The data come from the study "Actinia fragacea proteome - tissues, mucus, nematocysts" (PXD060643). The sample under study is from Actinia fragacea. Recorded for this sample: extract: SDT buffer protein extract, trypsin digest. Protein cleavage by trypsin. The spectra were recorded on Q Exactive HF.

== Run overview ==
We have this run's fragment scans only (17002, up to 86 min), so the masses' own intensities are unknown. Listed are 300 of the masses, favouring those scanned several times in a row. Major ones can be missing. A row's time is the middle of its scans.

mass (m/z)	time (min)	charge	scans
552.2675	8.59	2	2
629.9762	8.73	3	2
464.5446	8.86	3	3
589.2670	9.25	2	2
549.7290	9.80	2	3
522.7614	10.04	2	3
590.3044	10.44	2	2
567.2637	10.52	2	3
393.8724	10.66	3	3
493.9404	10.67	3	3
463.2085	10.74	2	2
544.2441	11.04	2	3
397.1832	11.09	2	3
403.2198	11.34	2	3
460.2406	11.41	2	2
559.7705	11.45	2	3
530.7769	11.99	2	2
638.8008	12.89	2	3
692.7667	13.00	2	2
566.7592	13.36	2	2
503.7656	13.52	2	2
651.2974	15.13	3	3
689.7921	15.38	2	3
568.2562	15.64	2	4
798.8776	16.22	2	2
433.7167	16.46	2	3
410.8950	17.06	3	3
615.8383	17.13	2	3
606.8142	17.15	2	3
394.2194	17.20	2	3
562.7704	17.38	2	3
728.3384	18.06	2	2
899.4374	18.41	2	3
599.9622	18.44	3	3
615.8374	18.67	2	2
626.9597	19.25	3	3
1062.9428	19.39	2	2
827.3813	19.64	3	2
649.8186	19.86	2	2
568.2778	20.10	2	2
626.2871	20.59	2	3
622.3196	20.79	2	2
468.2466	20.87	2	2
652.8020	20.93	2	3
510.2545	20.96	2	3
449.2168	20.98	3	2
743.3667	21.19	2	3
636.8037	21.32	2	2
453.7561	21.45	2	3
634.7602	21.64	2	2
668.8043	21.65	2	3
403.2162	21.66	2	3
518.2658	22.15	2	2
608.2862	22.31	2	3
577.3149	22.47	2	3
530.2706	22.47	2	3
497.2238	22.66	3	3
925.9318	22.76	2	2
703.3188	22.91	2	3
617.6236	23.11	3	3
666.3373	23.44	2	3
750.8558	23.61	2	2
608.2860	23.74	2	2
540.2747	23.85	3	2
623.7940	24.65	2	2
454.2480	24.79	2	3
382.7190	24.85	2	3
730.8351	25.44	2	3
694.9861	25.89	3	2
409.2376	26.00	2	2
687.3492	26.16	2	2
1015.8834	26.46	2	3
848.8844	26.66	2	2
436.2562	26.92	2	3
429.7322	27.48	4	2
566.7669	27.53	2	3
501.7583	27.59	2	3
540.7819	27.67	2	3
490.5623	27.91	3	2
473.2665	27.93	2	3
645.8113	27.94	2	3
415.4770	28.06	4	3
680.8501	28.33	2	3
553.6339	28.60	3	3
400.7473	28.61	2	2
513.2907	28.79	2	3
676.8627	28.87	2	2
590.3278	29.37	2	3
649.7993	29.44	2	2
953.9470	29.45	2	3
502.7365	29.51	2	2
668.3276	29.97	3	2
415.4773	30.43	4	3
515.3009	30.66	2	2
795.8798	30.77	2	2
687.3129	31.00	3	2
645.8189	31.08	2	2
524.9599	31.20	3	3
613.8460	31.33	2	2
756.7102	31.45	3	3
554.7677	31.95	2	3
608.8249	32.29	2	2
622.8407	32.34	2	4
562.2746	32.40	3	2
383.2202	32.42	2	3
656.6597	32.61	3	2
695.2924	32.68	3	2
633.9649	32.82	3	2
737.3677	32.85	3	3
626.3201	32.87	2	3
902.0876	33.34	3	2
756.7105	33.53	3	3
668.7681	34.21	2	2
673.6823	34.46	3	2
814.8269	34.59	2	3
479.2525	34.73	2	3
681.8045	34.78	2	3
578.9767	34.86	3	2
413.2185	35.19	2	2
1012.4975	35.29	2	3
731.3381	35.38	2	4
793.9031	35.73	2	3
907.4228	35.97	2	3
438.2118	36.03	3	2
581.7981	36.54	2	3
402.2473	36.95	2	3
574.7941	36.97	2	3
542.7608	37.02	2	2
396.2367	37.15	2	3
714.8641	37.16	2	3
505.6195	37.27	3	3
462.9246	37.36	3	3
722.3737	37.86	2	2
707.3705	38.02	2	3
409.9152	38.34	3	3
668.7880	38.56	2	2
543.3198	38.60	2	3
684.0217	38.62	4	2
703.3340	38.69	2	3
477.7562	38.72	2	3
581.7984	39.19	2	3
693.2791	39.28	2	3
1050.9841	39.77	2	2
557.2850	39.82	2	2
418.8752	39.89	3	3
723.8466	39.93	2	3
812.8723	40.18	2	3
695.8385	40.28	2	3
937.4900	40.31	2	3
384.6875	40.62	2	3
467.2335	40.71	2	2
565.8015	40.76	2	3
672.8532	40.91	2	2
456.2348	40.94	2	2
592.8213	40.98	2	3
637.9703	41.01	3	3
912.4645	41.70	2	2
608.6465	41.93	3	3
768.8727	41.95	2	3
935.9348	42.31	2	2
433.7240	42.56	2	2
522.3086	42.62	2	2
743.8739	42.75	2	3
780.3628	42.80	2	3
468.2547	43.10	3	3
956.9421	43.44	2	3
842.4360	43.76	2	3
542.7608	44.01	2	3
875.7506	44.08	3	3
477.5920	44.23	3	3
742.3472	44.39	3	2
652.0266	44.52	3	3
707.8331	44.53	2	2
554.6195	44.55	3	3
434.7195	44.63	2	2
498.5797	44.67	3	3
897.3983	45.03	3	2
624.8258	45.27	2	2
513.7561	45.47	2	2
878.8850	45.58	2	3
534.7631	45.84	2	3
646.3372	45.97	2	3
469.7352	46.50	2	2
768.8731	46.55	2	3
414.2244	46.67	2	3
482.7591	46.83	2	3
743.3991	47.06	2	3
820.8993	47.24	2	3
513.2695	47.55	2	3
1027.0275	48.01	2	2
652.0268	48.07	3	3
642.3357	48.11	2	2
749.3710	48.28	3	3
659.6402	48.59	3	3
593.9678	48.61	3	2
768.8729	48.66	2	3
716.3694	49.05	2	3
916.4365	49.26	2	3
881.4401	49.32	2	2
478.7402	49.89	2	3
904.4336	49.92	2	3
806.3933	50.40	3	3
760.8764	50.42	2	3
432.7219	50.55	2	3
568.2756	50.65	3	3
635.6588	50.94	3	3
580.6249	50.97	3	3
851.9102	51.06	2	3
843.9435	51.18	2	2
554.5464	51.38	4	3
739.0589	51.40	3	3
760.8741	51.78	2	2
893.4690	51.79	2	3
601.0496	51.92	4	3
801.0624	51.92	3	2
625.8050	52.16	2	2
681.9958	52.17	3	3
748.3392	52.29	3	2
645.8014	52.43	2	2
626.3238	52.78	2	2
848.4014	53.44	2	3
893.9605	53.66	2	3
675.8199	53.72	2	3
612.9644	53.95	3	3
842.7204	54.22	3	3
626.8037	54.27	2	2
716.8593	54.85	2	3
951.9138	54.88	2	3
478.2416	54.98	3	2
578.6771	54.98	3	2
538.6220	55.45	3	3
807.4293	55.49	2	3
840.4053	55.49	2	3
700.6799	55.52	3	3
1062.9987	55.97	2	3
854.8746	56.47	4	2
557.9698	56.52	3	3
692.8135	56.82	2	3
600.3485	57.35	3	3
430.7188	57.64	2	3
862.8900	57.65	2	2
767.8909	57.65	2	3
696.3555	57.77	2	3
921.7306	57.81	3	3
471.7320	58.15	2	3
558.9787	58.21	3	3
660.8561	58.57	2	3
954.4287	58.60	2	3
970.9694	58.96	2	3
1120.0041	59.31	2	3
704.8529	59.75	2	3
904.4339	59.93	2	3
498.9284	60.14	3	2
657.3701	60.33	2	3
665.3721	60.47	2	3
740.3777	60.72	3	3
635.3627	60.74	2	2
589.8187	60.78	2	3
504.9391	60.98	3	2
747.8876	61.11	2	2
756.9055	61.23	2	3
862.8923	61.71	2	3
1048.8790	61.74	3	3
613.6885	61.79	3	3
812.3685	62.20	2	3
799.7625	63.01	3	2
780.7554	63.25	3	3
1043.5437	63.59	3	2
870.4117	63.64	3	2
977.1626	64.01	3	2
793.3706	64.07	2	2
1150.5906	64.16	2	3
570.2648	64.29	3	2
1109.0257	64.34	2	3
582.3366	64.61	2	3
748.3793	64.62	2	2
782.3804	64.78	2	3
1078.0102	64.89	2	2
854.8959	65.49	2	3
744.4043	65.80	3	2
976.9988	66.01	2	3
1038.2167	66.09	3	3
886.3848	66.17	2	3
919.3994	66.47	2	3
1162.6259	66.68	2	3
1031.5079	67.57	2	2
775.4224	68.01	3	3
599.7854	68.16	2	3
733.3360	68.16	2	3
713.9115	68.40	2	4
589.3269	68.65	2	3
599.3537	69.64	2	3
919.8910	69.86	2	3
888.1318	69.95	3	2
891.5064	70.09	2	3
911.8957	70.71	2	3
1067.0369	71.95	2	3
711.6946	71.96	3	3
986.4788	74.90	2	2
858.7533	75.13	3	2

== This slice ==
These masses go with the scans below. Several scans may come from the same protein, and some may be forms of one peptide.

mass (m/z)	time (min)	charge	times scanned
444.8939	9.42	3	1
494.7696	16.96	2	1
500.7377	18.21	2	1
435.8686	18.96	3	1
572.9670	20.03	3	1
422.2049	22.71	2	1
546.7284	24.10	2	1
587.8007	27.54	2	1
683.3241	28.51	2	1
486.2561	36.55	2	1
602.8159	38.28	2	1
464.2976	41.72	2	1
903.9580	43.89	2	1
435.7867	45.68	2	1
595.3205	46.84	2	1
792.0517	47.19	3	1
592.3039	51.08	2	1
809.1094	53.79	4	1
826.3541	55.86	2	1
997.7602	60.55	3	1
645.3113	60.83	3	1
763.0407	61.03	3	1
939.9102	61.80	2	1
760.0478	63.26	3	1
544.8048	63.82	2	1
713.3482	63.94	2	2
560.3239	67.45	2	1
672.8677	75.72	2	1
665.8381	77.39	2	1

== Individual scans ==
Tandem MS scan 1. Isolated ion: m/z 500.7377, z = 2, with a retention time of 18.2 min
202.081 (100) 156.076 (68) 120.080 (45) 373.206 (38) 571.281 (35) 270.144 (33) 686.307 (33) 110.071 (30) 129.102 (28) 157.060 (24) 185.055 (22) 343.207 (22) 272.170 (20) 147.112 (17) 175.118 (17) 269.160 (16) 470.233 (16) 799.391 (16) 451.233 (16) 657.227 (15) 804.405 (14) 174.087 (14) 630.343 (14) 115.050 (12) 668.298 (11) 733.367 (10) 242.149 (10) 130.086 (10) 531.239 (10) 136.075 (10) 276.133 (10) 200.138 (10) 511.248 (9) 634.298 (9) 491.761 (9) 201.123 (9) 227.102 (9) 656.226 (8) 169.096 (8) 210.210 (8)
Fragment annotation: y_1 (147.11) | y_4 (470.23) | y_6 (686.31) | b_5 (531.24) | b_6 (668.30) | y_1-H2O (129.10) | y_1-NH3 (130.09) | b_2-NH3 (169.10) | imm. H (110.07)
Candidates:
* GKESEHEGK (moderate, 70%)

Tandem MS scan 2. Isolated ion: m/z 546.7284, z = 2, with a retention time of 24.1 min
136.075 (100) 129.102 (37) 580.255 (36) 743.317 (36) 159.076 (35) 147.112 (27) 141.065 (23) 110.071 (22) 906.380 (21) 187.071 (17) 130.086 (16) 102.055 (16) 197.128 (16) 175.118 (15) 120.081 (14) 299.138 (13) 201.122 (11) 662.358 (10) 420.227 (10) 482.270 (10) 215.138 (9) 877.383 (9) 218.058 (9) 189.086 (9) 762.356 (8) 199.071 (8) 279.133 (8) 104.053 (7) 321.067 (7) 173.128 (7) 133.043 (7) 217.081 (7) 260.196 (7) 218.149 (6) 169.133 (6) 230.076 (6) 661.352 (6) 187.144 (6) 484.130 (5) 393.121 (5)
Fragment annotation: y_1 (147.11) | y_2 (260.20) | y_3 (420.23) | y_4 (580.26) | y_5 (743.32) | y_6 (906.38) | b_2 (187.07) | y_1-H2O (129.10) | y_1-NH3 (130.09) | a_2 (159.08) | int. C[Carbamidomethyl]C[Carbamidomethyl] (321.07) | int. YC[Carbamidomethyl]C[Carbamidomethyl] (484.13) | imm. E (102.06) | imm. C(cam) (133.04) | imm. Y (136.08)
Candidates:
* GEYYC[Carbamidomethyl]C[Carbamidomethyl]IK (very high, 99%)

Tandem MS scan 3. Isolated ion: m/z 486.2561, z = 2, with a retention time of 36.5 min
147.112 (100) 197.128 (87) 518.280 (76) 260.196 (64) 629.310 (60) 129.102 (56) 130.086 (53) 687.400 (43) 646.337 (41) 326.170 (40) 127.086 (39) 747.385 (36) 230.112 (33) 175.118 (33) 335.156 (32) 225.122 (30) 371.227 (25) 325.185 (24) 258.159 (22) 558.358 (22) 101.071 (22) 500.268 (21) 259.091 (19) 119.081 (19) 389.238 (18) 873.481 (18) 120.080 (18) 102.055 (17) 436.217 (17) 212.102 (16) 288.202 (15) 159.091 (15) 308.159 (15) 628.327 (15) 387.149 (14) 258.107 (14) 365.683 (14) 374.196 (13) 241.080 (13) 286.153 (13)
Fragment annotation: y_1 (147.11) | y_2 (260.20) | y_3 (389.24) | y_4 (518.28) | y_5 (646.34) | y_6 (747.39) | y_6++ (374.20) | b_2 (225.12) | b_3 (326.17) | y_1-H2O (129.10) | y_1-NH3 (130.09) | y_3-H2O (371.23) | y_4-H2O (500.27) | y_5-H2O (628.33) | y_5-NH3 (629.31) | y_6-NH3++ (365.68) | b_3-H2O (308.16) | b_4-H2O (436.22) | a_2 (197.13) | int. TQ-H2O (212.10) | int. TQ (230.11) | int. EE-H2O (241.08) | int. QE (258.11) | int. EE (259.09) | int. QEE (387.15) | imm. Q (101.07) | imm. E (102.06)
Candidates:
* [Gln->pyro-Glu]-QLTQEEIK (very high, 99%)

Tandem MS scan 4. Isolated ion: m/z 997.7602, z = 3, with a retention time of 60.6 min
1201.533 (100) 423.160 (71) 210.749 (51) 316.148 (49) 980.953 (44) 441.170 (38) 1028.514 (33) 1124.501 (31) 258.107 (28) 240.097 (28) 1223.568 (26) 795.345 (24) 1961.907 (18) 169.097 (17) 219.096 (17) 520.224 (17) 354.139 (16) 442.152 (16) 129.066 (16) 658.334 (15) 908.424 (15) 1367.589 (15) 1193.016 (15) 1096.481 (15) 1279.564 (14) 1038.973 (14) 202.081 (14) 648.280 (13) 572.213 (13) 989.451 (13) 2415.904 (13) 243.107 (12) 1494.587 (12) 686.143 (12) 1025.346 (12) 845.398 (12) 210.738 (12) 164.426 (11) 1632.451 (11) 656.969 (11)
Fragment annotation: y_4 (520.22) | y_5 (648.28) | y_6 (795.35) | y_7 (908.42) | y_9 (1124.50) | y_10 (1223.57) | y_14++ (845.40) | y_17++ (980.95) | y_21++ (1201.53) | y_24++ (1367.59) | b_2 (258.11) | y_21-NH3++ (1193.02) | b_2-H2O (240.10) | b_3-H2O (354.14) | b_4-H2O (441.17) | b_4-NH3 (442.15) | b_5-H2O (572.21) | int. NS (202.08) | int. QN (243.11) | int. VSE (316.15)
Candidates:
* EQNSMPNDDP[Oxidation]ASHDTIVSEIFQEEDK (moderate, 75%)
* EQNSMPNDDPASH[Oxidation]DTIVSEIFQEEDK (very low, 15%)

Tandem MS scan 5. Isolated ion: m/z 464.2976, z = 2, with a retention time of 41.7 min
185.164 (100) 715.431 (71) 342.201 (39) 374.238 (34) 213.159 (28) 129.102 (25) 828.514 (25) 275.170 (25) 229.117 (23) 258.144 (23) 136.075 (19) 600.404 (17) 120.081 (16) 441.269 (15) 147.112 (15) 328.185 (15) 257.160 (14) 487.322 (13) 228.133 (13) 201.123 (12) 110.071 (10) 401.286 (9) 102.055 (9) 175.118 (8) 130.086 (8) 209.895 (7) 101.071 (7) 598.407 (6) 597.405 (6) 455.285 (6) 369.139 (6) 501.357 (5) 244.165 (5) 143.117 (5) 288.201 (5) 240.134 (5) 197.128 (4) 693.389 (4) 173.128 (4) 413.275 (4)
Fragment annotation: y_1 (147.11) | y_2 (275.17) | y_3 (374.24) | y_4 (487.32) | y_4++ (244.17) | y_5 (600.40) | y_6 (715.43) | y_7 (828.51) | b_2 (213.16) | b_3 (328.19) | b_4 (441.27) | y_1-H2O (129.10) | y_1-NH3 (130.09) | y_2-H2O (257.16) | y_2-NH3 (258.14) | a_2 (185.16) | a_4 (413.28) | int. LD-CO (201.12) | int. VQ (228.13) | int. LD (229.12) | int. LDL (342.20) | int. LDLI (455.29) | imm. Q (101.07)
Candidates:
* VLDLIVQK (very high, 99%)

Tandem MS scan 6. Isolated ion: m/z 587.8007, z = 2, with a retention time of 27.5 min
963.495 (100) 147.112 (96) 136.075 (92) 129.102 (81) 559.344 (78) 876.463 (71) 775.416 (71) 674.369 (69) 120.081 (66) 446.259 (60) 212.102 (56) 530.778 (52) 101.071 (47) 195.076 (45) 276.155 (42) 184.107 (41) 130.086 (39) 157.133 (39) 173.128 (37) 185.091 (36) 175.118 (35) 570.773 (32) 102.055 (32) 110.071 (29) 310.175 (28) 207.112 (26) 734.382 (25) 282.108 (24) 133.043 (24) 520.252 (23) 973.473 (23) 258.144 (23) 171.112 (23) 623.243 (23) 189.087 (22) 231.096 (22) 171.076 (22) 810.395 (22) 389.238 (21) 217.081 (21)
Fragment annotation: y_1 (147.11) | y_2 (276.16) | y_3 (389.24) | y_4 (446.26) | y_5 (559.34) | y_6 (674.37) | y_7 (775.42) | y_8 (876.46) | y_9 (963.50) | y_10++ (530.78) | b_2 (212.10) | y_1-H2O (129.10) | y_1-NH3 (130.09) | y_2-H2O (258.14) | b_2-NH3 (195.08) | b_3-NH3 (282.11) | a_2 (184.11) | int. ST-H2O (171.08) | int. LG (171.11) | int. PS (185.09) | int. ST (189.09) | int. TD (217.08) | imm. E (102.06)
Candidates:
* NPSTTDLGLEK (very high, 99%)

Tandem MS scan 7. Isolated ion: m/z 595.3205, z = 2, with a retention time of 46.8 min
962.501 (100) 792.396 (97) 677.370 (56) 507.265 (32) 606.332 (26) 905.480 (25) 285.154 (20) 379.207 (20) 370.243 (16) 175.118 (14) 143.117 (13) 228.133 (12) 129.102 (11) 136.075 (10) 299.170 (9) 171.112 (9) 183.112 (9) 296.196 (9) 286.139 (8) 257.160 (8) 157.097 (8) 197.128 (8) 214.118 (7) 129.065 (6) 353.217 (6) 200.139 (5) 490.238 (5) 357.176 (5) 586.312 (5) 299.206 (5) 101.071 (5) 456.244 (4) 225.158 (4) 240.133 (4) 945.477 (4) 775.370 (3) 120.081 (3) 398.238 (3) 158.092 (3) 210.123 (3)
Fragment annotation: y_1 (175.12) | y_3 (379.21) | y_4 (507.27) | y_5 (606.33) | y_6 (677.37) | y_7 (792.40) | y_8 (905.48) | y_9 (962.50) | b_2 (129.07) | b_3 (228.13) | b_4 (285.15) | b_5 (398.24) | y_1-NH3 (158.09) | y_4-NH3 (490.24) | y_7-NH3 (775.37) | y_9-NH3 (945.48) | b_3-H2O (210.12) | a_2 (101.07) | a_3 (200.14) | a_4 (257.16) | a_5 (370.24) | parent-H2O++ (586.31) | int. GV-CO (129.10) | int. GL-CO (143.12) | int. GV (157.10) | int. GL (171.11) | int. GVG (214.12) | int. GLD (286.14) | int. AVQ (299.17) | int. GLDA (357.18) | imm. F (120.08)
Candidates:
* AGVGLDAVQGFR (very high, 99%)

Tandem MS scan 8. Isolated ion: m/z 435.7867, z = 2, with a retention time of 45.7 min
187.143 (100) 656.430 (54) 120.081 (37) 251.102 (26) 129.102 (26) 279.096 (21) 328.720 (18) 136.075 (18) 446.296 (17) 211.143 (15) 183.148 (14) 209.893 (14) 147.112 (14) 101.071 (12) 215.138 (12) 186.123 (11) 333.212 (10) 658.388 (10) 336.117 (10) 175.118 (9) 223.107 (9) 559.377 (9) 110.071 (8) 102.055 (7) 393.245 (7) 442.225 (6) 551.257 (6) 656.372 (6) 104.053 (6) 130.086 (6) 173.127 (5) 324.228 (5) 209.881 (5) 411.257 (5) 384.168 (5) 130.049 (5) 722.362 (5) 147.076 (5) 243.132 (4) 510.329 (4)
Fragment annotation: y_1 (147.11) | y_3 (333.21) | y_4 (446.30) | y_5 (559.38) | y_6 (656.43) | y_6++ (328.72) | b_2 (215.14) | y_1-H2O (129.10) | y_1-NH3 (130.09) | a_2 (187.14) | int. IP-CO (183.15) | int. IP (211.14) | int. IPL (324.23) | int. PLLS (411.26) | int. PLLSV (510.33)
Candidates:
* TIPLLSVK (high, 90%)

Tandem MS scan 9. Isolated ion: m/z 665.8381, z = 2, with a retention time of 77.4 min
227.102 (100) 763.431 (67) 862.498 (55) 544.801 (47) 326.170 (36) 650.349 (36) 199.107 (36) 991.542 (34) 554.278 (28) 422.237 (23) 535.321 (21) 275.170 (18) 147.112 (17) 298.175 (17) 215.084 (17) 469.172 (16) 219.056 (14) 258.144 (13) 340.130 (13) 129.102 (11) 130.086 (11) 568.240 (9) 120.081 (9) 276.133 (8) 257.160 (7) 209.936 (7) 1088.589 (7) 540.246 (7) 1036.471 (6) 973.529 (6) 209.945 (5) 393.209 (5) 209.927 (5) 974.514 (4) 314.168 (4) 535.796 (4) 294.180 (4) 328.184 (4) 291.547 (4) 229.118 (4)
Fragment annotation: y_1 (147.11) | y_2 (275.17) | y_3 (422.24) | y_4 (535.32) | y_5 (650.35) | y_6 (763.43) | y_7 (862.50) | y_8 (991.54) | y_9 (1088.59) | y_9++ (544.80) | b_3 (340.13) | b_4 (469.17) | b_5 (568.24) | y_1-H2O (129.10) | y_1-NH3 (130.09) | y_2-H2O (257.16) | y_2-NH3 (258.14) | y_8-H2O (973.53) | y_8-NH3 (974.51) | y_9-H2O++ (535.80) | a_2 (215.08) | a_5 (540.25) | int. PE-CO (199.11) | int. PE (227.10) | int. EV (229.12) | int. FQ (276.13) | int. VPE (326.17) | int. VLD (328.18) | int. PEVLD (554.28) | imm. F (120.08)
Candidates:
* C[Pyro-carbamidomethyl]VPEVLDIFQK (moderate, 75%)

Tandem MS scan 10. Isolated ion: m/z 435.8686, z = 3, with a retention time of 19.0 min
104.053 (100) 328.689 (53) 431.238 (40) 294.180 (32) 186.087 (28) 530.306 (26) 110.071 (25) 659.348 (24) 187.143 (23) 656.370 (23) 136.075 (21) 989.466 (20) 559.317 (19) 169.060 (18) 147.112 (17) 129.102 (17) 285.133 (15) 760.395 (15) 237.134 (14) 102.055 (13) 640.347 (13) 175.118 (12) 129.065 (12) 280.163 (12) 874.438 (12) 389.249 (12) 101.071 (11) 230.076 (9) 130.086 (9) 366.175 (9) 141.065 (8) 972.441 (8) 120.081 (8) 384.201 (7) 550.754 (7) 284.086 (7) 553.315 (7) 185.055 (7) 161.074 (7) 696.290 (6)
Fragment annotation: none made
Candidates: unassigned

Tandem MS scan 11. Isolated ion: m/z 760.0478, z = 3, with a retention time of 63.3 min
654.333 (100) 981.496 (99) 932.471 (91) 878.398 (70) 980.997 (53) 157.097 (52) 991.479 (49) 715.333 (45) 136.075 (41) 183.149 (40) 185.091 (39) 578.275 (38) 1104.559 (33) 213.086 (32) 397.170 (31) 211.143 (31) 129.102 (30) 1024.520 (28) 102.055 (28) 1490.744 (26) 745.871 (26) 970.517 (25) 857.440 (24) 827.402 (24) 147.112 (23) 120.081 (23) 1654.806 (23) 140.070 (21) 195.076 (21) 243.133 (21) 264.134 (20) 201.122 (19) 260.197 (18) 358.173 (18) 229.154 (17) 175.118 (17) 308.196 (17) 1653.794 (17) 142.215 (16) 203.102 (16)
Fragment annotation: y_1 (147.11) | y_5 (578.28) | y_6 (715.33) | y_6++ (358.17) | y_7 (878.40) | y_8 (991.48) | y_9 (1104.56) | y_13 (1490.74) | y_13++ (745.87) | y_14 (1653.79) | y_14++ (827.40) | y_16++ (932.47) | y_17++ (981.00) | y_17+++ (654.33) | y_18++ (1024.52) | y_1-H2O (129.10) | b_2-H2O (213.09) | b_4-H2O (397.17) | a_1 (102.06) | a_2 (203.10) | int. SP-CO (157.10) | int. PL-CO (183.15) | int. SP (185.09) | int. SL (201.12) | int. PL (211.14) | int. LE (243.13) | int. PPL (308.20) | imm. Y (136.08) | y_17++ 13C (981.50) | y_14 13C (1654.81)
Candidates:
* ETSPPLYGSLELIYHNSTEK (very high, 99%)

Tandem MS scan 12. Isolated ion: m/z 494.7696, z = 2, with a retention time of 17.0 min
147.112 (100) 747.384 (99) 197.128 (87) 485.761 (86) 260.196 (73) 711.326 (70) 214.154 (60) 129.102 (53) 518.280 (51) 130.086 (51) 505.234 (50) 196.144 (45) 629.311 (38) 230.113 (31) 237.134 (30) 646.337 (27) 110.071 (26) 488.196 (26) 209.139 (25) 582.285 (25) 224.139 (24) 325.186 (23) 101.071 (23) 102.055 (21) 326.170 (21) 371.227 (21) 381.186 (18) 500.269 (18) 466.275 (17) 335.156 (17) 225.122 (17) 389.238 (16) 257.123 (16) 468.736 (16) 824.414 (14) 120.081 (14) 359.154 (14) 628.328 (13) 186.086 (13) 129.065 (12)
Against scan 3, the neutral mass is about 17.03 Da heavier. Shared peaks include scan 3's y_1, y_2, y_3, y_4, y_5 and y_6.
Fragment annotation: y_1 (147.11) | y_2 (260.20) | y_3 (389.24) | y_4 (518.28) | y_5 (646.34) | y_6 (747.38) | y_1-H2O (129.10) | y_1-NH3 (130.09) | y_3-H2O (371.23) | y_4-H2O (500.27) | y_5-H2O (628.33) | y_5-NH3 (629.31) | b_2-H2O (224.14) | b_2-NH3 (225.12) | b_3-H2O (325.19) | b_3-NH3 (326.17) | b_5-H2O (582.29) | b_6-H2O (711.33) | b_7-H2O (824.41) | a_1 (101.07) | a_2 (214.15) | parent-H2O++ (485.76) | int. TQ (230.11) | int. TQE (359.15) | int. TQEE (488.20) | imm. E (102.06)
Candidates:
* QLTQEEIK (very high, 99%)

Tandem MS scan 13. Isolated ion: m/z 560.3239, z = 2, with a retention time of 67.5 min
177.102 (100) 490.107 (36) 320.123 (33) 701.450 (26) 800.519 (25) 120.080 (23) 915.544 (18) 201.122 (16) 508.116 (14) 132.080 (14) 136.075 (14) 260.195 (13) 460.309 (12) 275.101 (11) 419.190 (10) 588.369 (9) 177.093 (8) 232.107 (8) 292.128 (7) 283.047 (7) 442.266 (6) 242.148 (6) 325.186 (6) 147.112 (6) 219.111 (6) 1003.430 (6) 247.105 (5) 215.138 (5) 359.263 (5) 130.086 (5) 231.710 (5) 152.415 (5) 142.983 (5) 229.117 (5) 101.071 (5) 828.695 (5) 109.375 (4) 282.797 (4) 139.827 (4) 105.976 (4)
Fragment annotation: y_1 (147.11) | y_3 (359.26) | y_7 (800.52) | y_8 (915.54) | b_3 (320.12) | y_1-NH3 (130.09) | a_2 (177.10) | a_3 (292.13) | int. KALE (442.27) | imm. F (120.08)
Candidates:
* FGDKALELVK (low, 45%)

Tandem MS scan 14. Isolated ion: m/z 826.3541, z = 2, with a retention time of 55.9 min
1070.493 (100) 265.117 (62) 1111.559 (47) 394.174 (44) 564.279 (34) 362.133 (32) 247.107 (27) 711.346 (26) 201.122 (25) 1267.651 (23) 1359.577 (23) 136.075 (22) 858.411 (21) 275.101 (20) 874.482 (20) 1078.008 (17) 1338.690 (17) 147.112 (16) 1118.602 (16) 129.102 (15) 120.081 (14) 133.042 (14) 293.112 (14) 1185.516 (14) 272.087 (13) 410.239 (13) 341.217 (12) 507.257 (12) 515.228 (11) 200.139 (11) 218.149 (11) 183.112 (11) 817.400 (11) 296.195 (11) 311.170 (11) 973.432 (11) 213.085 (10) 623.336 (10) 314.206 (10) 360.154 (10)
Fragment annotation: y_1 (147.11) | y_3 (394.17) | y_4 (507.26) | y_5 (564.28) | y_6 (711.35) | y_7 (858.41) | y_8 (973.43) | y_9 (1070.49) | y_10 (1185.52) | y_12 (1359.58) | b_2 (293.11) | y_1-H2O (129.10) | b_2-H2O (275.10) | b_3-H2O (362.13) | a_2 (265.12) | int. DP (213.09) | int. PDF (360.15) | imm. F (120.08) | imm. C(cam) (133.04) | imm. Y (136.08)
Candidates:
* EYSSDPDFFGIC[Carbamidomethyl]SK (very high, 99%)

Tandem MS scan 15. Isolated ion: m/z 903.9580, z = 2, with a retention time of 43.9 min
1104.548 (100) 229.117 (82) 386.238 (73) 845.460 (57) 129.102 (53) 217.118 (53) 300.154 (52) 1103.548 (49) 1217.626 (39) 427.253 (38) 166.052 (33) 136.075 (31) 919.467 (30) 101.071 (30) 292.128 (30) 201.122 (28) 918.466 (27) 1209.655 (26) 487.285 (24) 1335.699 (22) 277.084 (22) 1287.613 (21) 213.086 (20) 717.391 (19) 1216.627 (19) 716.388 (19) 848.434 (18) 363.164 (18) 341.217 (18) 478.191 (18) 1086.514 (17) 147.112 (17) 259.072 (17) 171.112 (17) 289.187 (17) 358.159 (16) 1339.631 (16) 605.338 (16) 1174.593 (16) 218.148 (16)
Fragment annotation: y_1 (147.11) | y_2 (218.15) | y_3 (289.19) | y_4 (386.24) | y_5 (487.29) | y_7 (716.39) | y_9 (918.47) | y_11 (1103.55) | y_12 (1216.63) | b_2 (229.12) | b_3 (300.15) | y_1-H2O (129.10) | y_11-NH3 (1086.51) | a_2 (201.12) | int. AYQ (363.16) | imm. Q (101.07) | imm. Y (136.08) | y_9 13C (919.47)
Candidates:
* VEAYQLGQAMTQTPAAK (very high, 99%)

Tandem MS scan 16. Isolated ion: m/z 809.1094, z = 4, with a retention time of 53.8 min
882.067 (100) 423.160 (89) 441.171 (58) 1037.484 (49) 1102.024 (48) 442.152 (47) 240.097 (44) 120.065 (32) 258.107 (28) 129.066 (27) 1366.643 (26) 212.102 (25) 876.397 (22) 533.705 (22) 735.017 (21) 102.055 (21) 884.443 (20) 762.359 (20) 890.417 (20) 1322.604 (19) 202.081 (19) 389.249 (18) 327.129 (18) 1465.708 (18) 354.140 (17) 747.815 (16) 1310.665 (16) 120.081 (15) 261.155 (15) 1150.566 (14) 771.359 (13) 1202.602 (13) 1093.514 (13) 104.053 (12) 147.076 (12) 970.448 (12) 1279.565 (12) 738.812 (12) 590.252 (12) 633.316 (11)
Fragment annotation: y_2 (261.16) | y_3 (389.25) | y_5 (633.32) | y_6 (762.36) | y_7 (890.42) | y_8 (1037.48) | y_9 (1150.57) | y_11 (1366.64) | y_12 (1465.71) | b_2 (258.11) | b_2-H2O (240.10) | b_3-H2O (354.14) | b_4-H2O (441.17) | b_4-NH3 (442.15) | a_1 (102.06) | int. NS (202.08) | int. PN (212.10) | int. PND (327.13) | imm. M (104.05) | imm. F (120.08)
Candidates:
* EQNSM[Oxidation]PNDDPASHDTIVSEIFQEEDKNK (low, 45%)
* EQNSMPNDDPASH[Oxidation]DTIVSEIFQEEDKNK (very low, 35%)
* EQNSMPNDDP[Oxidation]ASHDTIVSEIFQEEDKNK (very low, 10%)

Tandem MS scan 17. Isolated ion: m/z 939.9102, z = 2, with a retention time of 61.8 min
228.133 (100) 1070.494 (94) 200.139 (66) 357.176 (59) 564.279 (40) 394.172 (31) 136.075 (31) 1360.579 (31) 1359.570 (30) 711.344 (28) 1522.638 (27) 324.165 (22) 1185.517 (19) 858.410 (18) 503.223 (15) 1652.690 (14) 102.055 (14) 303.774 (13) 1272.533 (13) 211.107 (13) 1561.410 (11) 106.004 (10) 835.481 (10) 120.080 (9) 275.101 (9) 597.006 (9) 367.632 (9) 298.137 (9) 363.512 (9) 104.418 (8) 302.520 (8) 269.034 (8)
Relative to scan 14, the neutral mass is about 227.11 Da heavier. The peaks in common include that scan's y_3, y_5, y_6, y_7, y_9, y_10 and y_12.
Fragment annotation: y_3 (394.17) | y_5 (564.28) | y_6 (711.34) | y_7 (858.41) | y_9 (1070.49) | y_10 (1185.52) | y_11 (1272.53) | y_12 (1359.57) | y_13 (1522.64) | b_2 (228.13) | b_3 (357.18) | b_2-NH3 (211.11) | a_2 (200.14) | imm. E (102.06) | imm. F (120.08) | imm. Y (136.08) | y_12 13C (1360.58)
Candidates:
* NLEYSSDPDFFGIC[Carbamidomethyl]SK (very high, 99%)

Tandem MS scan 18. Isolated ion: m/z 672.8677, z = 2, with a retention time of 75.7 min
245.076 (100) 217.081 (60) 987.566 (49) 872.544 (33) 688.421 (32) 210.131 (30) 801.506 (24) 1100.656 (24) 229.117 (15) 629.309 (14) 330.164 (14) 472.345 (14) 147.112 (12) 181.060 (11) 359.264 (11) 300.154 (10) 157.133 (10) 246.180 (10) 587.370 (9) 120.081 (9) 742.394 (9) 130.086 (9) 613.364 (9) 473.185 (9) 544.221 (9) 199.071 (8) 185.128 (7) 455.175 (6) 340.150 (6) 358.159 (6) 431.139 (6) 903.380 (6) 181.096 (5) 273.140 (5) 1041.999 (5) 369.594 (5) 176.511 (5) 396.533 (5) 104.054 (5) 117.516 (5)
Fragment annotation: y_1 (147.11) | y_2 (246.18) | y_3 (359.26) | y_4 (472.35) | y_5 (587.37) | y_6 (688.42) | y_7 (801.51) | y_8 (872.54) | y_9 (987.57) | y_10 (1100.66) | b_2 (245.08) | b_3 (358.16) | b_4 (473.19) | b_5 (544.22) | y_1-NH3 (130.09) | b_3-H2O (340.15) | b_4-H2O (455.18) | a_2 (217.08) | a_3 (330.16) | int. AL-CO (157.13) | int. AL (185.13) | int. LD (229.12) | int. LDA (300.15)
Candidates:
* DELDALTDLLVK (very high, 99%)

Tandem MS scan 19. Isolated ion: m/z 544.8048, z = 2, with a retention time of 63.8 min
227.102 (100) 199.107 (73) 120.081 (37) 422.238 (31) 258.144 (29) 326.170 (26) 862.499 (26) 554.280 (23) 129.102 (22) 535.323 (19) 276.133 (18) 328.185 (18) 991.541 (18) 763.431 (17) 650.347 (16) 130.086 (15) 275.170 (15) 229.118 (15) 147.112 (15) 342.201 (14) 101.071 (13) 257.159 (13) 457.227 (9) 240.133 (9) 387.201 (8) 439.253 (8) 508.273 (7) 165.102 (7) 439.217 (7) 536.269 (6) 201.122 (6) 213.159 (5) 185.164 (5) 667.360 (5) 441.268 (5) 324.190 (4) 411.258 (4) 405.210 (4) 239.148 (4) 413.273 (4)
Fragment annotation: y_1 (147.11) | y_2 (275.17) | y_3 (422.24) | y_4 (535.32) | y_5 (650.35) | y_6 (763.43) | y_7 (862.50) | y_8 (991.54) | b_2 (227.10) | b_3 (326.17) | b_4 (439.25) | b_5 (554.28) | b_6 (667.36) | y_1-H2O (129.10) | y_1-NH3 (130.09) | y_2-H2O (257.16) | y_2-NH3 (258.14) | y_3-NH3 (405.21) | b_5-H2O (536.27) | a_2 (199.11) | a_4 (411.26) | int. VL-CO (185.16) | int. EV-CO (201.12) | int. VL (213.16) | int. EV (229.12) | int. FQ (276.13) | int. EVL-H2O (324.19) | int. VLD (328.19) | int. EVL (342.20) | int. VLDI (441.27) | int. EVLD (457.23) | imm. Q (101.07) | imm. F (120.08)
Candidates:
* PEVLDIFQK (very high, 99%)

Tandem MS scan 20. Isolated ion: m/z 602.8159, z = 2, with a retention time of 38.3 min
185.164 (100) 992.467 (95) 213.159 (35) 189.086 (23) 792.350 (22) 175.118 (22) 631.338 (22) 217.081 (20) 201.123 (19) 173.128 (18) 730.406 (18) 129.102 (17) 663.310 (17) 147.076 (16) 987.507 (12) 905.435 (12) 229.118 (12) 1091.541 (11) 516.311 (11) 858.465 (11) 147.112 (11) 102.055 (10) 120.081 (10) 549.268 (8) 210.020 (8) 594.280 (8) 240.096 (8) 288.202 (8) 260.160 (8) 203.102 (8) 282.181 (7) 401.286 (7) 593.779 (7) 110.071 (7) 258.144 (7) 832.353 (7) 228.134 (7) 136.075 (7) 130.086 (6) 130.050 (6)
Fragment annotation: y_1 (147.11) | y_4 (549.27) | y_5 (663.31) | y_6 (792.35) | y_7 (905.44) | y_8 (992.47) | y_9 (1091.54) | b_2 (213.16) | y_1-H2O (129.10) | y_1-NH3 (130.09) | y_2-H2O (258.14) | b_3-H2O (282.18) | a_2 (185.16) | int. SL-CO (173.13) | int. SL (201.12) | imm. E (102.06)
Candidates:
* IVSLENC[Carbamidomethyl]LEK (very high, 99%)

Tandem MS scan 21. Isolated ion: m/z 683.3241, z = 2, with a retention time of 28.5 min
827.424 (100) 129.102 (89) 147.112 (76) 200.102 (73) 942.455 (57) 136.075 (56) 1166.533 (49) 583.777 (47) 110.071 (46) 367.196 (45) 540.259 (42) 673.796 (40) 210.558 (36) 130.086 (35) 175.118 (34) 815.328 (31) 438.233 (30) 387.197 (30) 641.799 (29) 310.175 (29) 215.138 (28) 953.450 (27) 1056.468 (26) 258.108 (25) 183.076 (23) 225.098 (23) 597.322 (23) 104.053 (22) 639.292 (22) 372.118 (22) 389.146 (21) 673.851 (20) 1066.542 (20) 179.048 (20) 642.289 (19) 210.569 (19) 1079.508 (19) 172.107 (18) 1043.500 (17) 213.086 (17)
Fragment annotation: y_1 (147.11) | y_2 (310.18) | y_3 (367.20) | y_4 (438.23) | y_7 (827.42) | y_8 (942.46) | y_9 (1079.51) | y_9++ (540.26) | y_10 (1166.53) | y_10++ (583.78) | b_2 (200.10) | b_7 (815.33) | b_10 (1056.47) | y_1-H2O (129.10) | y_1-NH3 (130.09) | y_11-NH3++ (639.29) | b_2-NH3 (183.08) | a_2 (172.11) | int. SH (225.10) | imm. H (110.07) | imm. Y (136.08)
Candidates:
* AQSHDFELAGYK (very high, 99%)

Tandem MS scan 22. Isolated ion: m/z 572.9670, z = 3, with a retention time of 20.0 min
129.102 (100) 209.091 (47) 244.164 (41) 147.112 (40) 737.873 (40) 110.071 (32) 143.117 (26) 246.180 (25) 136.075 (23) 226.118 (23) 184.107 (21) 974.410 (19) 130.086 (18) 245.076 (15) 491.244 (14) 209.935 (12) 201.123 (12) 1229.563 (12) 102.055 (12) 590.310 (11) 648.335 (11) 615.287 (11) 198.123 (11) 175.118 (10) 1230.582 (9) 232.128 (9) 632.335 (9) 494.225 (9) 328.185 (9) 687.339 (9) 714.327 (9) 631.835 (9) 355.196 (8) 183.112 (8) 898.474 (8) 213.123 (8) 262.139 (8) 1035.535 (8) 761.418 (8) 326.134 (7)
Fragment annotation: y_1 (147.11) | y_2 (246.18) | y_5 (648.34) | y_6 (761.42) | y_7 (898.47) | y_8 (1035.54) | y_11++ (631.84) | y_13++ (737.87) | b_11++ (615.29) | y_1-H2O (129.10) | y_1-NH3 (130.09) | b_2-NH3 (226.12) | imm. E (102.06) | imm. H (110.07) | y_11++ 13C (632.34)
Candidates:
* NKPDGGIHHIC[Carbamidomethyl]IEVK (very high, 99%)

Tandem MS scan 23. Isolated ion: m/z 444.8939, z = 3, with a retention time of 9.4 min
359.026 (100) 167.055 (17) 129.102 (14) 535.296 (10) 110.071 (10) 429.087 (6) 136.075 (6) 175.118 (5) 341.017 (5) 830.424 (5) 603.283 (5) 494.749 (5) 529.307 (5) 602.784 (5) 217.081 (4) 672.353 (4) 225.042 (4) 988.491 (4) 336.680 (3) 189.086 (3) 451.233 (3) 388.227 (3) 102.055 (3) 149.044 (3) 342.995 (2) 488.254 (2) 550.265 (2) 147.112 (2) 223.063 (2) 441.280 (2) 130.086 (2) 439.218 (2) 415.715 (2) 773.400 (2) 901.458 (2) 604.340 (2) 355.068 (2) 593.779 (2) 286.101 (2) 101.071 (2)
Fragment annotation: y_1 (175.12) | y_3 (388.23) | y_4 (535.30) | y_5 (672.35) | y_5++ (336.68) | y_6 (773.40) | y_7 (830.42) | y_7++ (415.72) | y_8 (901.46) | y_8++ (451.23) | y_9 (988.49) | y_9++ (494.75) | y_11++ (602.78) | y_10-H2O++ (550.27) | y_11-H2O++ (593.78) | parent-NH3+++ (439.22) | imm. E (102.06) | imm. H (110.07) | y_11++ 13C (603.28)
Candidates:
* KSESAGTHFNVR (very high, 99%)

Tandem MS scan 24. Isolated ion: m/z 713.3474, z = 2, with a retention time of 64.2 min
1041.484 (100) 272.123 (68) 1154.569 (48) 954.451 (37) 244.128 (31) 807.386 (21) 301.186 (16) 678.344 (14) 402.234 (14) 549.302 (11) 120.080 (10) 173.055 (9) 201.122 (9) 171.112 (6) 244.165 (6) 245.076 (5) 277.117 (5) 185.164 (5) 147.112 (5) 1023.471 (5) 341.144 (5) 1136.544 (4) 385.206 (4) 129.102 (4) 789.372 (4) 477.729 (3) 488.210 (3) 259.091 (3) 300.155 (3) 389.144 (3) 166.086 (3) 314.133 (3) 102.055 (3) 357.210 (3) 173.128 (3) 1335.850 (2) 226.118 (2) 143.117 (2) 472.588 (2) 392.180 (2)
Fragment annotation: y_1 (147.11) | y_2 (244.17) | y_3 (301.19) | y_4 (402.23) | y_5 (549.30) | y_6 (678.34) | y_7 (807.39) | y_8 (954.45) | y_8++ (477.73) | y_9 (1041.48) | y_10 (1154.57) | b_2 (173.06) | b_3 (272.12) | b_4 (385.21) | y_1-H2O (129.10) | y_7-H2O (789.37) | y_9-H2O (1023.47) | a_3 (244.13) | a_4 (357.21) | int. IS-CO (173.13) | int. IS (201.12) | int. EE (259.09) | int. FE (277.12) | imm. E (102.06) | imm. F (120.08)
Candidates:
* DGVISFEEFTGPK (very high, 99%)

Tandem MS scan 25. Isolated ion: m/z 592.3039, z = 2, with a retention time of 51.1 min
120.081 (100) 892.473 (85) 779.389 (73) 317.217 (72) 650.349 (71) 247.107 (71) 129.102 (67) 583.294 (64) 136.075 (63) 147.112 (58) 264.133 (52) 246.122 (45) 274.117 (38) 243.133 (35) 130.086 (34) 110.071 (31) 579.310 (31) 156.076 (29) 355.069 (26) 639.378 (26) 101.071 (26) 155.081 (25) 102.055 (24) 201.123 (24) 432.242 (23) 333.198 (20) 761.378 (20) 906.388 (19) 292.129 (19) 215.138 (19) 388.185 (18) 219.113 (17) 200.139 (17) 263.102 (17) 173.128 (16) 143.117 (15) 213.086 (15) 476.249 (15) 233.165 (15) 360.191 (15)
Fragment annotation: y_1 (147.11) | y_3 (317.22) | y_4 (432.24) | y_5 (579.31) | y_6 (650.35) | y_7 (779.39) | y_8 (892.47) | b_2 (292.13) | y_1-H2O (129.10) | y_1-NH3 (130.09) | y_7-H2O (761.38) | b_2-H2O (274.12) | b_3-NH3 (388.19) | b_8-H2O (906.39) | a_1 (101.07) | a_2 (264.13) | parent-H2O++ (583.29) | int. LE-CO (215.14) | int. AF (219.11) | int. LE (243.13) | int. FD (263.10) | imm. E (102.06) | imm. F (120.08) | imm. Y (136.08)
Candidates:
* QYLEAFDGLK (very high, 99%)

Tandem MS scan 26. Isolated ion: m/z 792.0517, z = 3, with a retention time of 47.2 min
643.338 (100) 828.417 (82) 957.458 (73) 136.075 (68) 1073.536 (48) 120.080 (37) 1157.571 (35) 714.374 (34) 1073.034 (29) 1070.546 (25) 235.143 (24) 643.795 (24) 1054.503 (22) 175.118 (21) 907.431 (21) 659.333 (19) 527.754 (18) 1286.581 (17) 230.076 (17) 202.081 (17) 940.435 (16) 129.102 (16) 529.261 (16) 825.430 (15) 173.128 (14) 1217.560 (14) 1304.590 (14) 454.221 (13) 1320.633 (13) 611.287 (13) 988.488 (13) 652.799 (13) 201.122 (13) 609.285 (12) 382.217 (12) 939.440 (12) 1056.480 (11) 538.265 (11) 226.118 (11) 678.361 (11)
Fragment annotation: y_1 (175.12) | y_5 (643.34) | y_6 (714.37) | y_7 (828.42) | y_8 (957.46) | y_9 (1070.55) | y_10 (1157.57) | y_11 (1320.63) | y_18++ (1073.03) | b_2 (230.08) | b_5 (611.29) | b_8 (907.43) | b_8++ (454.22) | b_9 (1054.50) | b_9++ (527.75) | b_10 (1217.56) | b_10++ (609.29) | b_11 (1304.59) | b_11++ (652.80) | y_4-NH3 (529.26) | y_8-H2O (939.44) | y_8-NH3 (940.44) | b_11-H2O (1286.58) | b_11-H2O++ (643.80) | a_2 (202.08) | int. SI-CO (173.13) | int. SI (201.12) | int. PQ (226.12) | int. PQR (382.22) | int. PQRPQA (678.36) | imm. F (120.08) | imm. Y (136.08) | y_18++ 13C (1073.54)
Candidates:
* NDPQRPQAFYSIENAPEIER (very high, 99%)

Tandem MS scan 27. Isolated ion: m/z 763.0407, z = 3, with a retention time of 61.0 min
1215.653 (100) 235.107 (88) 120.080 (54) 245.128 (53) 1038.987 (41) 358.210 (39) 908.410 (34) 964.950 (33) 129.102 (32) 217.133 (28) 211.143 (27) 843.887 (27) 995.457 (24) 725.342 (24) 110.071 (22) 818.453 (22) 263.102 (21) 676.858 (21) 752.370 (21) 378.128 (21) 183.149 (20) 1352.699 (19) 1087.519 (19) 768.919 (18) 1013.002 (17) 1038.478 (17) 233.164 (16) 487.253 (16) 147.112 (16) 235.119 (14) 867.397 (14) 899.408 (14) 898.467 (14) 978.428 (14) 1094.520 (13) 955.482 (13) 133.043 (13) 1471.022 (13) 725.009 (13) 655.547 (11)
Fragment annotation: y_11 (1215.65) | y_12 (1352.70) | y_12++ (676.86) | y_14++ (768.92) | y_15++ (818.45) | y_16++ (898.47) | y_17++ (955.48) | y_18++ (1013.00) | b_2 (263.10) | b_3 (378.13) | a_2 (235.11) | int. HP (235.12) | imm. H (110.07) | imm. F (120.08) | imm. C(cam) (133.04)
Candidates:
* DFDNC[Carbamidomethyl]VAIHPTSAEELVTLR (high, 90%)
Likely co-fragmented peptide: LPFIEYEGDKVQDANFC[Carbamidomethyl]IK (3+, m/z 762.71): y_1 (147.11) | b_2 (211.14) | b_3 (358.21) | y_6 (752.37) | y_7 (867.40) | y_8 (995.46) | y_9 (1094.52)

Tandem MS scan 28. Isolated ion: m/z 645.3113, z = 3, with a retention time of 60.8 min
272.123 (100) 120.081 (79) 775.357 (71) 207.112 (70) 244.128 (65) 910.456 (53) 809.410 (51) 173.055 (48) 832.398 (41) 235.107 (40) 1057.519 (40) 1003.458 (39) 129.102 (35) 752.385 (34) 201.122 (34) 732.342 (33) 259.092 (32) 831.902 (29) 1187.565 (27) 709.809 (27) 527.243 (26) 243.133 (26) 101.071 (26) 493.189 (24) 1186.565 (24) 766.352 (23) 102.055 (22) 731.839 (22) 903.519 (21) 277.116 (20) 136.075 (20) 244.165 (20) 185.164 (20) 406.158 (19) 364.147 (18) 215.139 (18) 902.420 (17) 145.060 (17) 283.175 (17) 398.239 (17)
Relative to scan 24, the neutral mass is about 508.23 Da heavier. Recurring here: that scan's b_2 and b_3. Moved by the same mass: that scan's y_2 to 752.39 (y_6 here), y_3 to 809.41 (y_7 here), y_4 to 910.46 (y_8 here), y_5 to 1057.52 (y_9 here), y_6 to 1186.57 (y_10 here).
Fragment annotation: y_4 (527.24) | y_6 (752.39) | y_7 (809.41) | y_8 (910.46) | y_9 (1057.52) | y_10 (1186.57) | y_12++ (731.84) | y_13++ (775.36) | y_14++ (831.90) | b_2 (173.06) | b_3 (272.12) | y_2-H2O (243.13) | y_13-H2O++ (766.35) | a_2 (145.06) | a_3 (244.13) | int. IS (201.12) | int. SF-CO (207.11) | int. SF (235.11) | int. EE (259.09) | int. FE (277.12) | int. GPK (283.18) | int. SFE (364.15) | int. FEE (406.16) | int. SFEE (493.19) | imm. E (102.06) | imm. F (120.08) | y_12++ 13C (732.34) | y_14++ 13C (832.40) | y_10 13C (1187.57)
Candidates:
* DGVISFEEFTGPKHEEL (very high, 99%)

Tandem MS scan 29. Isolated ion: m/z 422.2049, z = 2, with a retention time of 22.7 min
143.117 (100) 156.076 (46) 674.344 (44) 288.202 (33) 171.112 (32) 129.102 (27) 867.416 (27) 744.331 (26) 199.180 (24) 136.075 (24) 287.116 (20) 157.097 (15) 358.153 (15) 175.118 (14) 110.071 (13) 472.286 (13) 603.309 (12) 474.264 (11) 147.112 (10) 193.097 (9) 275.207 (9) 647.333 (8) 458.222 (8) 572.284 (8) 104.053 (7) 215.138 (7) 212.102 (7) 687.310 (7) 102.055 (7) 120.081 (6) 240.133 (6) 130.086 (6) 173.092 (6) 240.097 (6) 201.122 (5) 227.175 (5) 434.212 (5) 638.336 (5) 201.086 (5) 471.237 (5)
Fragment annotation: y_1 (156.08) | y_2 (287.12) | y_3 (358.15) | y_4 (471.24) | y_5 (572.28) | y_6 (687.31) | y_7 (744.33) | b_2 (157.10) | a_2 (129.10) | imm. M (104.05) | imm. H (110.07)
Candidates:
* VGDTLAMH (very high, 99%)

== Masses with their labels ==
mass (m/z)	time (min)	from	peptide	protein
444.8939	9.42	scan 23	KSESAGTHFNVR	N-acetylgalactosamine kinase-like (A0A6P8HWA6)
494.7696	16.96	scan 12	QLTQEEIK	peptidylprolyl isomerase (A0A6P8HPY9)
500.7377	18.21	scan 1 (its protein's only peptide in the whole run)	GKESEHEGK (uncertain)	Xyloside xylosyltransferase 1-like (A0A6P8ITK0), if the peptide is right (rests on one peptide)
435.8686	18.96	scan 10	unknown	-
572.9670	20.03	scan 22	NKPDGGIHHIC[Carbamidomethyl]IEVK	Methylmalonyl-CoA epimerase, mitochondrial (A0A6P8J344)
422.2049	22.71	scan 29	VGDTLAMH	peptidylprolyl isomerase (A0A6P8HPY9)
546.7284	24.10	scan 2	GEYYC[Carbamidomethyl]C[Carbamidomethyl]IK	Uncharacterized protein LOC116305849 (A0A6P8J0I3)
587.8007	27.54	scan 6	NPSTTDLGLEK	Glutathione reductase (A0A6P8HCF5)
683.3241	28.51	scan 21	AQSHDFELAGYK	Beta-ureidopropionase (A0A6P8HIQ9)
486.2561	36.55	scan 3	[Gln->pyro-Glu]-QLTQEEIK	peptidylprolyl isomerase (A0A6P8HPY9)
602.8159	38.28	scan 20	IVSLENC[Carbamidomethyl]LEK	Beta-ureidopropionase (A0A6P8HIQ9)
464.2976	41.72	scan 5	VLDLIVQK	Heat shock 70 kDa protein 4-like isoform X1 (A0A6P8I4K5)
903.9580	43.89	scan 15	VEAYQLGQAMTQTPAAK	Uncharacterized protein LOC116295562 (A0A6P8I367)
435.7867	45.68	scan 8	TIPLLSVK	Peptidyl-glycine alpha-amidating monooxygenase B-like isoform X1 (A0A6P8HEP5)
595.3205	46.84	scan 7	AGVGLDAVQGFR	Uncharacterized protein LOC116291996 (A0A6P8HGW9)
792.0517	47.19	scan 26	NDPQRPQAFYSIENAPEIER	Peptidyl-glycine alpha-amidating monooxygenase B-like isoform X1 (A0A6P8HEP5)
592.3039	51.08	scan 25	QYLEAFDGLK	Uncharacterized protein LOC116291996 (A0A6P8HGW9)
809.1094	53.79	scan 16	EQNSM[Oxidation]PNDDPASHDTIVSEIFQEEDKNK (site uncertain)	peptidylprolyl isomerase (A0A6P8HPY9)
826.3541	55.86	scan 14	EYSSDPDFFGIC[Carbamidomethyl]SK	Zyxin (A0A6P8H1K7)
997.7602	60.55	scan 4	EQNSMPNDDP[Oxidation]ASHDTIVSEIFQEEDK (site uncertain)	peptidylprolyl isomerase (A0A6P8HPY9)
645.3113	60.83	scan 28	DGVISFEEFTGPKHEEL	peptidylprolyl isomerase (A0A6P8HPY9)
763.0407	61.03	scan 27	DFDNC[Carbamidomethyl]VAIHPTSAEELVTLR	Glutathione reductase (A0A6P8HCF5)
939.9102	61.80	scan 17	NLEYSSDPDFFGIC[Carbamidomethyl]SK	Zyxin (A0A6P8H1K7)
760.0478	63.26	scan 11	ETSPPLYGSLELIYHNSTEK	N-acetylgalactosamine kinase-like (A0A6P8HWA6)
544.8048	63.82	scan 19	PEVLDIFQK	Actin-depolymerizing factor 3-like (A0A6P8HLX2)
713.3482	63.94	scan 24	DGVISFEEFTGPK	peptidylprolyl isomerase (A0A6P8HPY9)
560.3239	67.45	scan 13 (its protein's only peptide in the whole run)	FGDKALELVK (only a guess)	DNA replication complex GINS protein PSF1 (A0A6P8IEA1), if the peptide is right (rests on one peptide)
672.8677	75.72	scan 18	DELDALTDLLVK	Zyxin (A0A6P8H1K7)
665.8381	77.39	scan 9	C[Pyro-carbamidomethyl]VPEVLDIFQK (uncertain)	Actin-depolymerizing factor 3-like (A0A6P8HLX2), if the peptide is right

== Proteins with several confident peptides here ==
- Scans 3, 4, 12, 16, 24, 28 and 29: 6 peptides of peptidylprolyl isomerase (LOC116294251, A0A6P8HPY9, Actinia tenebrosa). These scans cover residues 43-50, 152-159 and 164-208 of its 208 residues.
- Scans 6 and 27: 2 peptides of Glutathione reductase (LOC116289952, A0A6P8HCF5, Actinia tenebrosa). These scans cover residues 281-291 and 448-467 of its 467 residues.
- Scans 7 and 25: 2 peptides of Uncharacterized protein LOC116291996 (LOC116291996, A0A6P8HGW9, Actinia tenebrosa). These scans cover residues 76-85 and 155-166 of its 382 residues.
- Scans 8 and 26: 2 peptides of Peptidyl-glycine alpha-amidating monooxygenase B-like isoform X1 (LOC116290559, A0A6P8HEP5, Actinia tenebrosa). These scans cover residues 261-280 and 375-382 of its 696 residues.
- Scans 11 and 23: 2 peptides of N-acetylgalactosamine kinase-like (LOC116295842, A0A6P8HWA6, Actinia tenebrosa). These scans cover residues 15-34 and 254-265 of its 479 residues.
- Scans 14, 17 and 18: 3 peptides of Zyxin (LOC116286839, A0A6P8H1K7, Actinia tenebrosa). These scans cover residues 76-103 of its 305 residues.
- Scans 20 and 21: 2 peptides of Beta-ureidopropionase (LOC116289666, A0A6P8HIQ9, Actinia tenebrosa). These scans cover residues 21-30 and 62-73 of its 402 residues.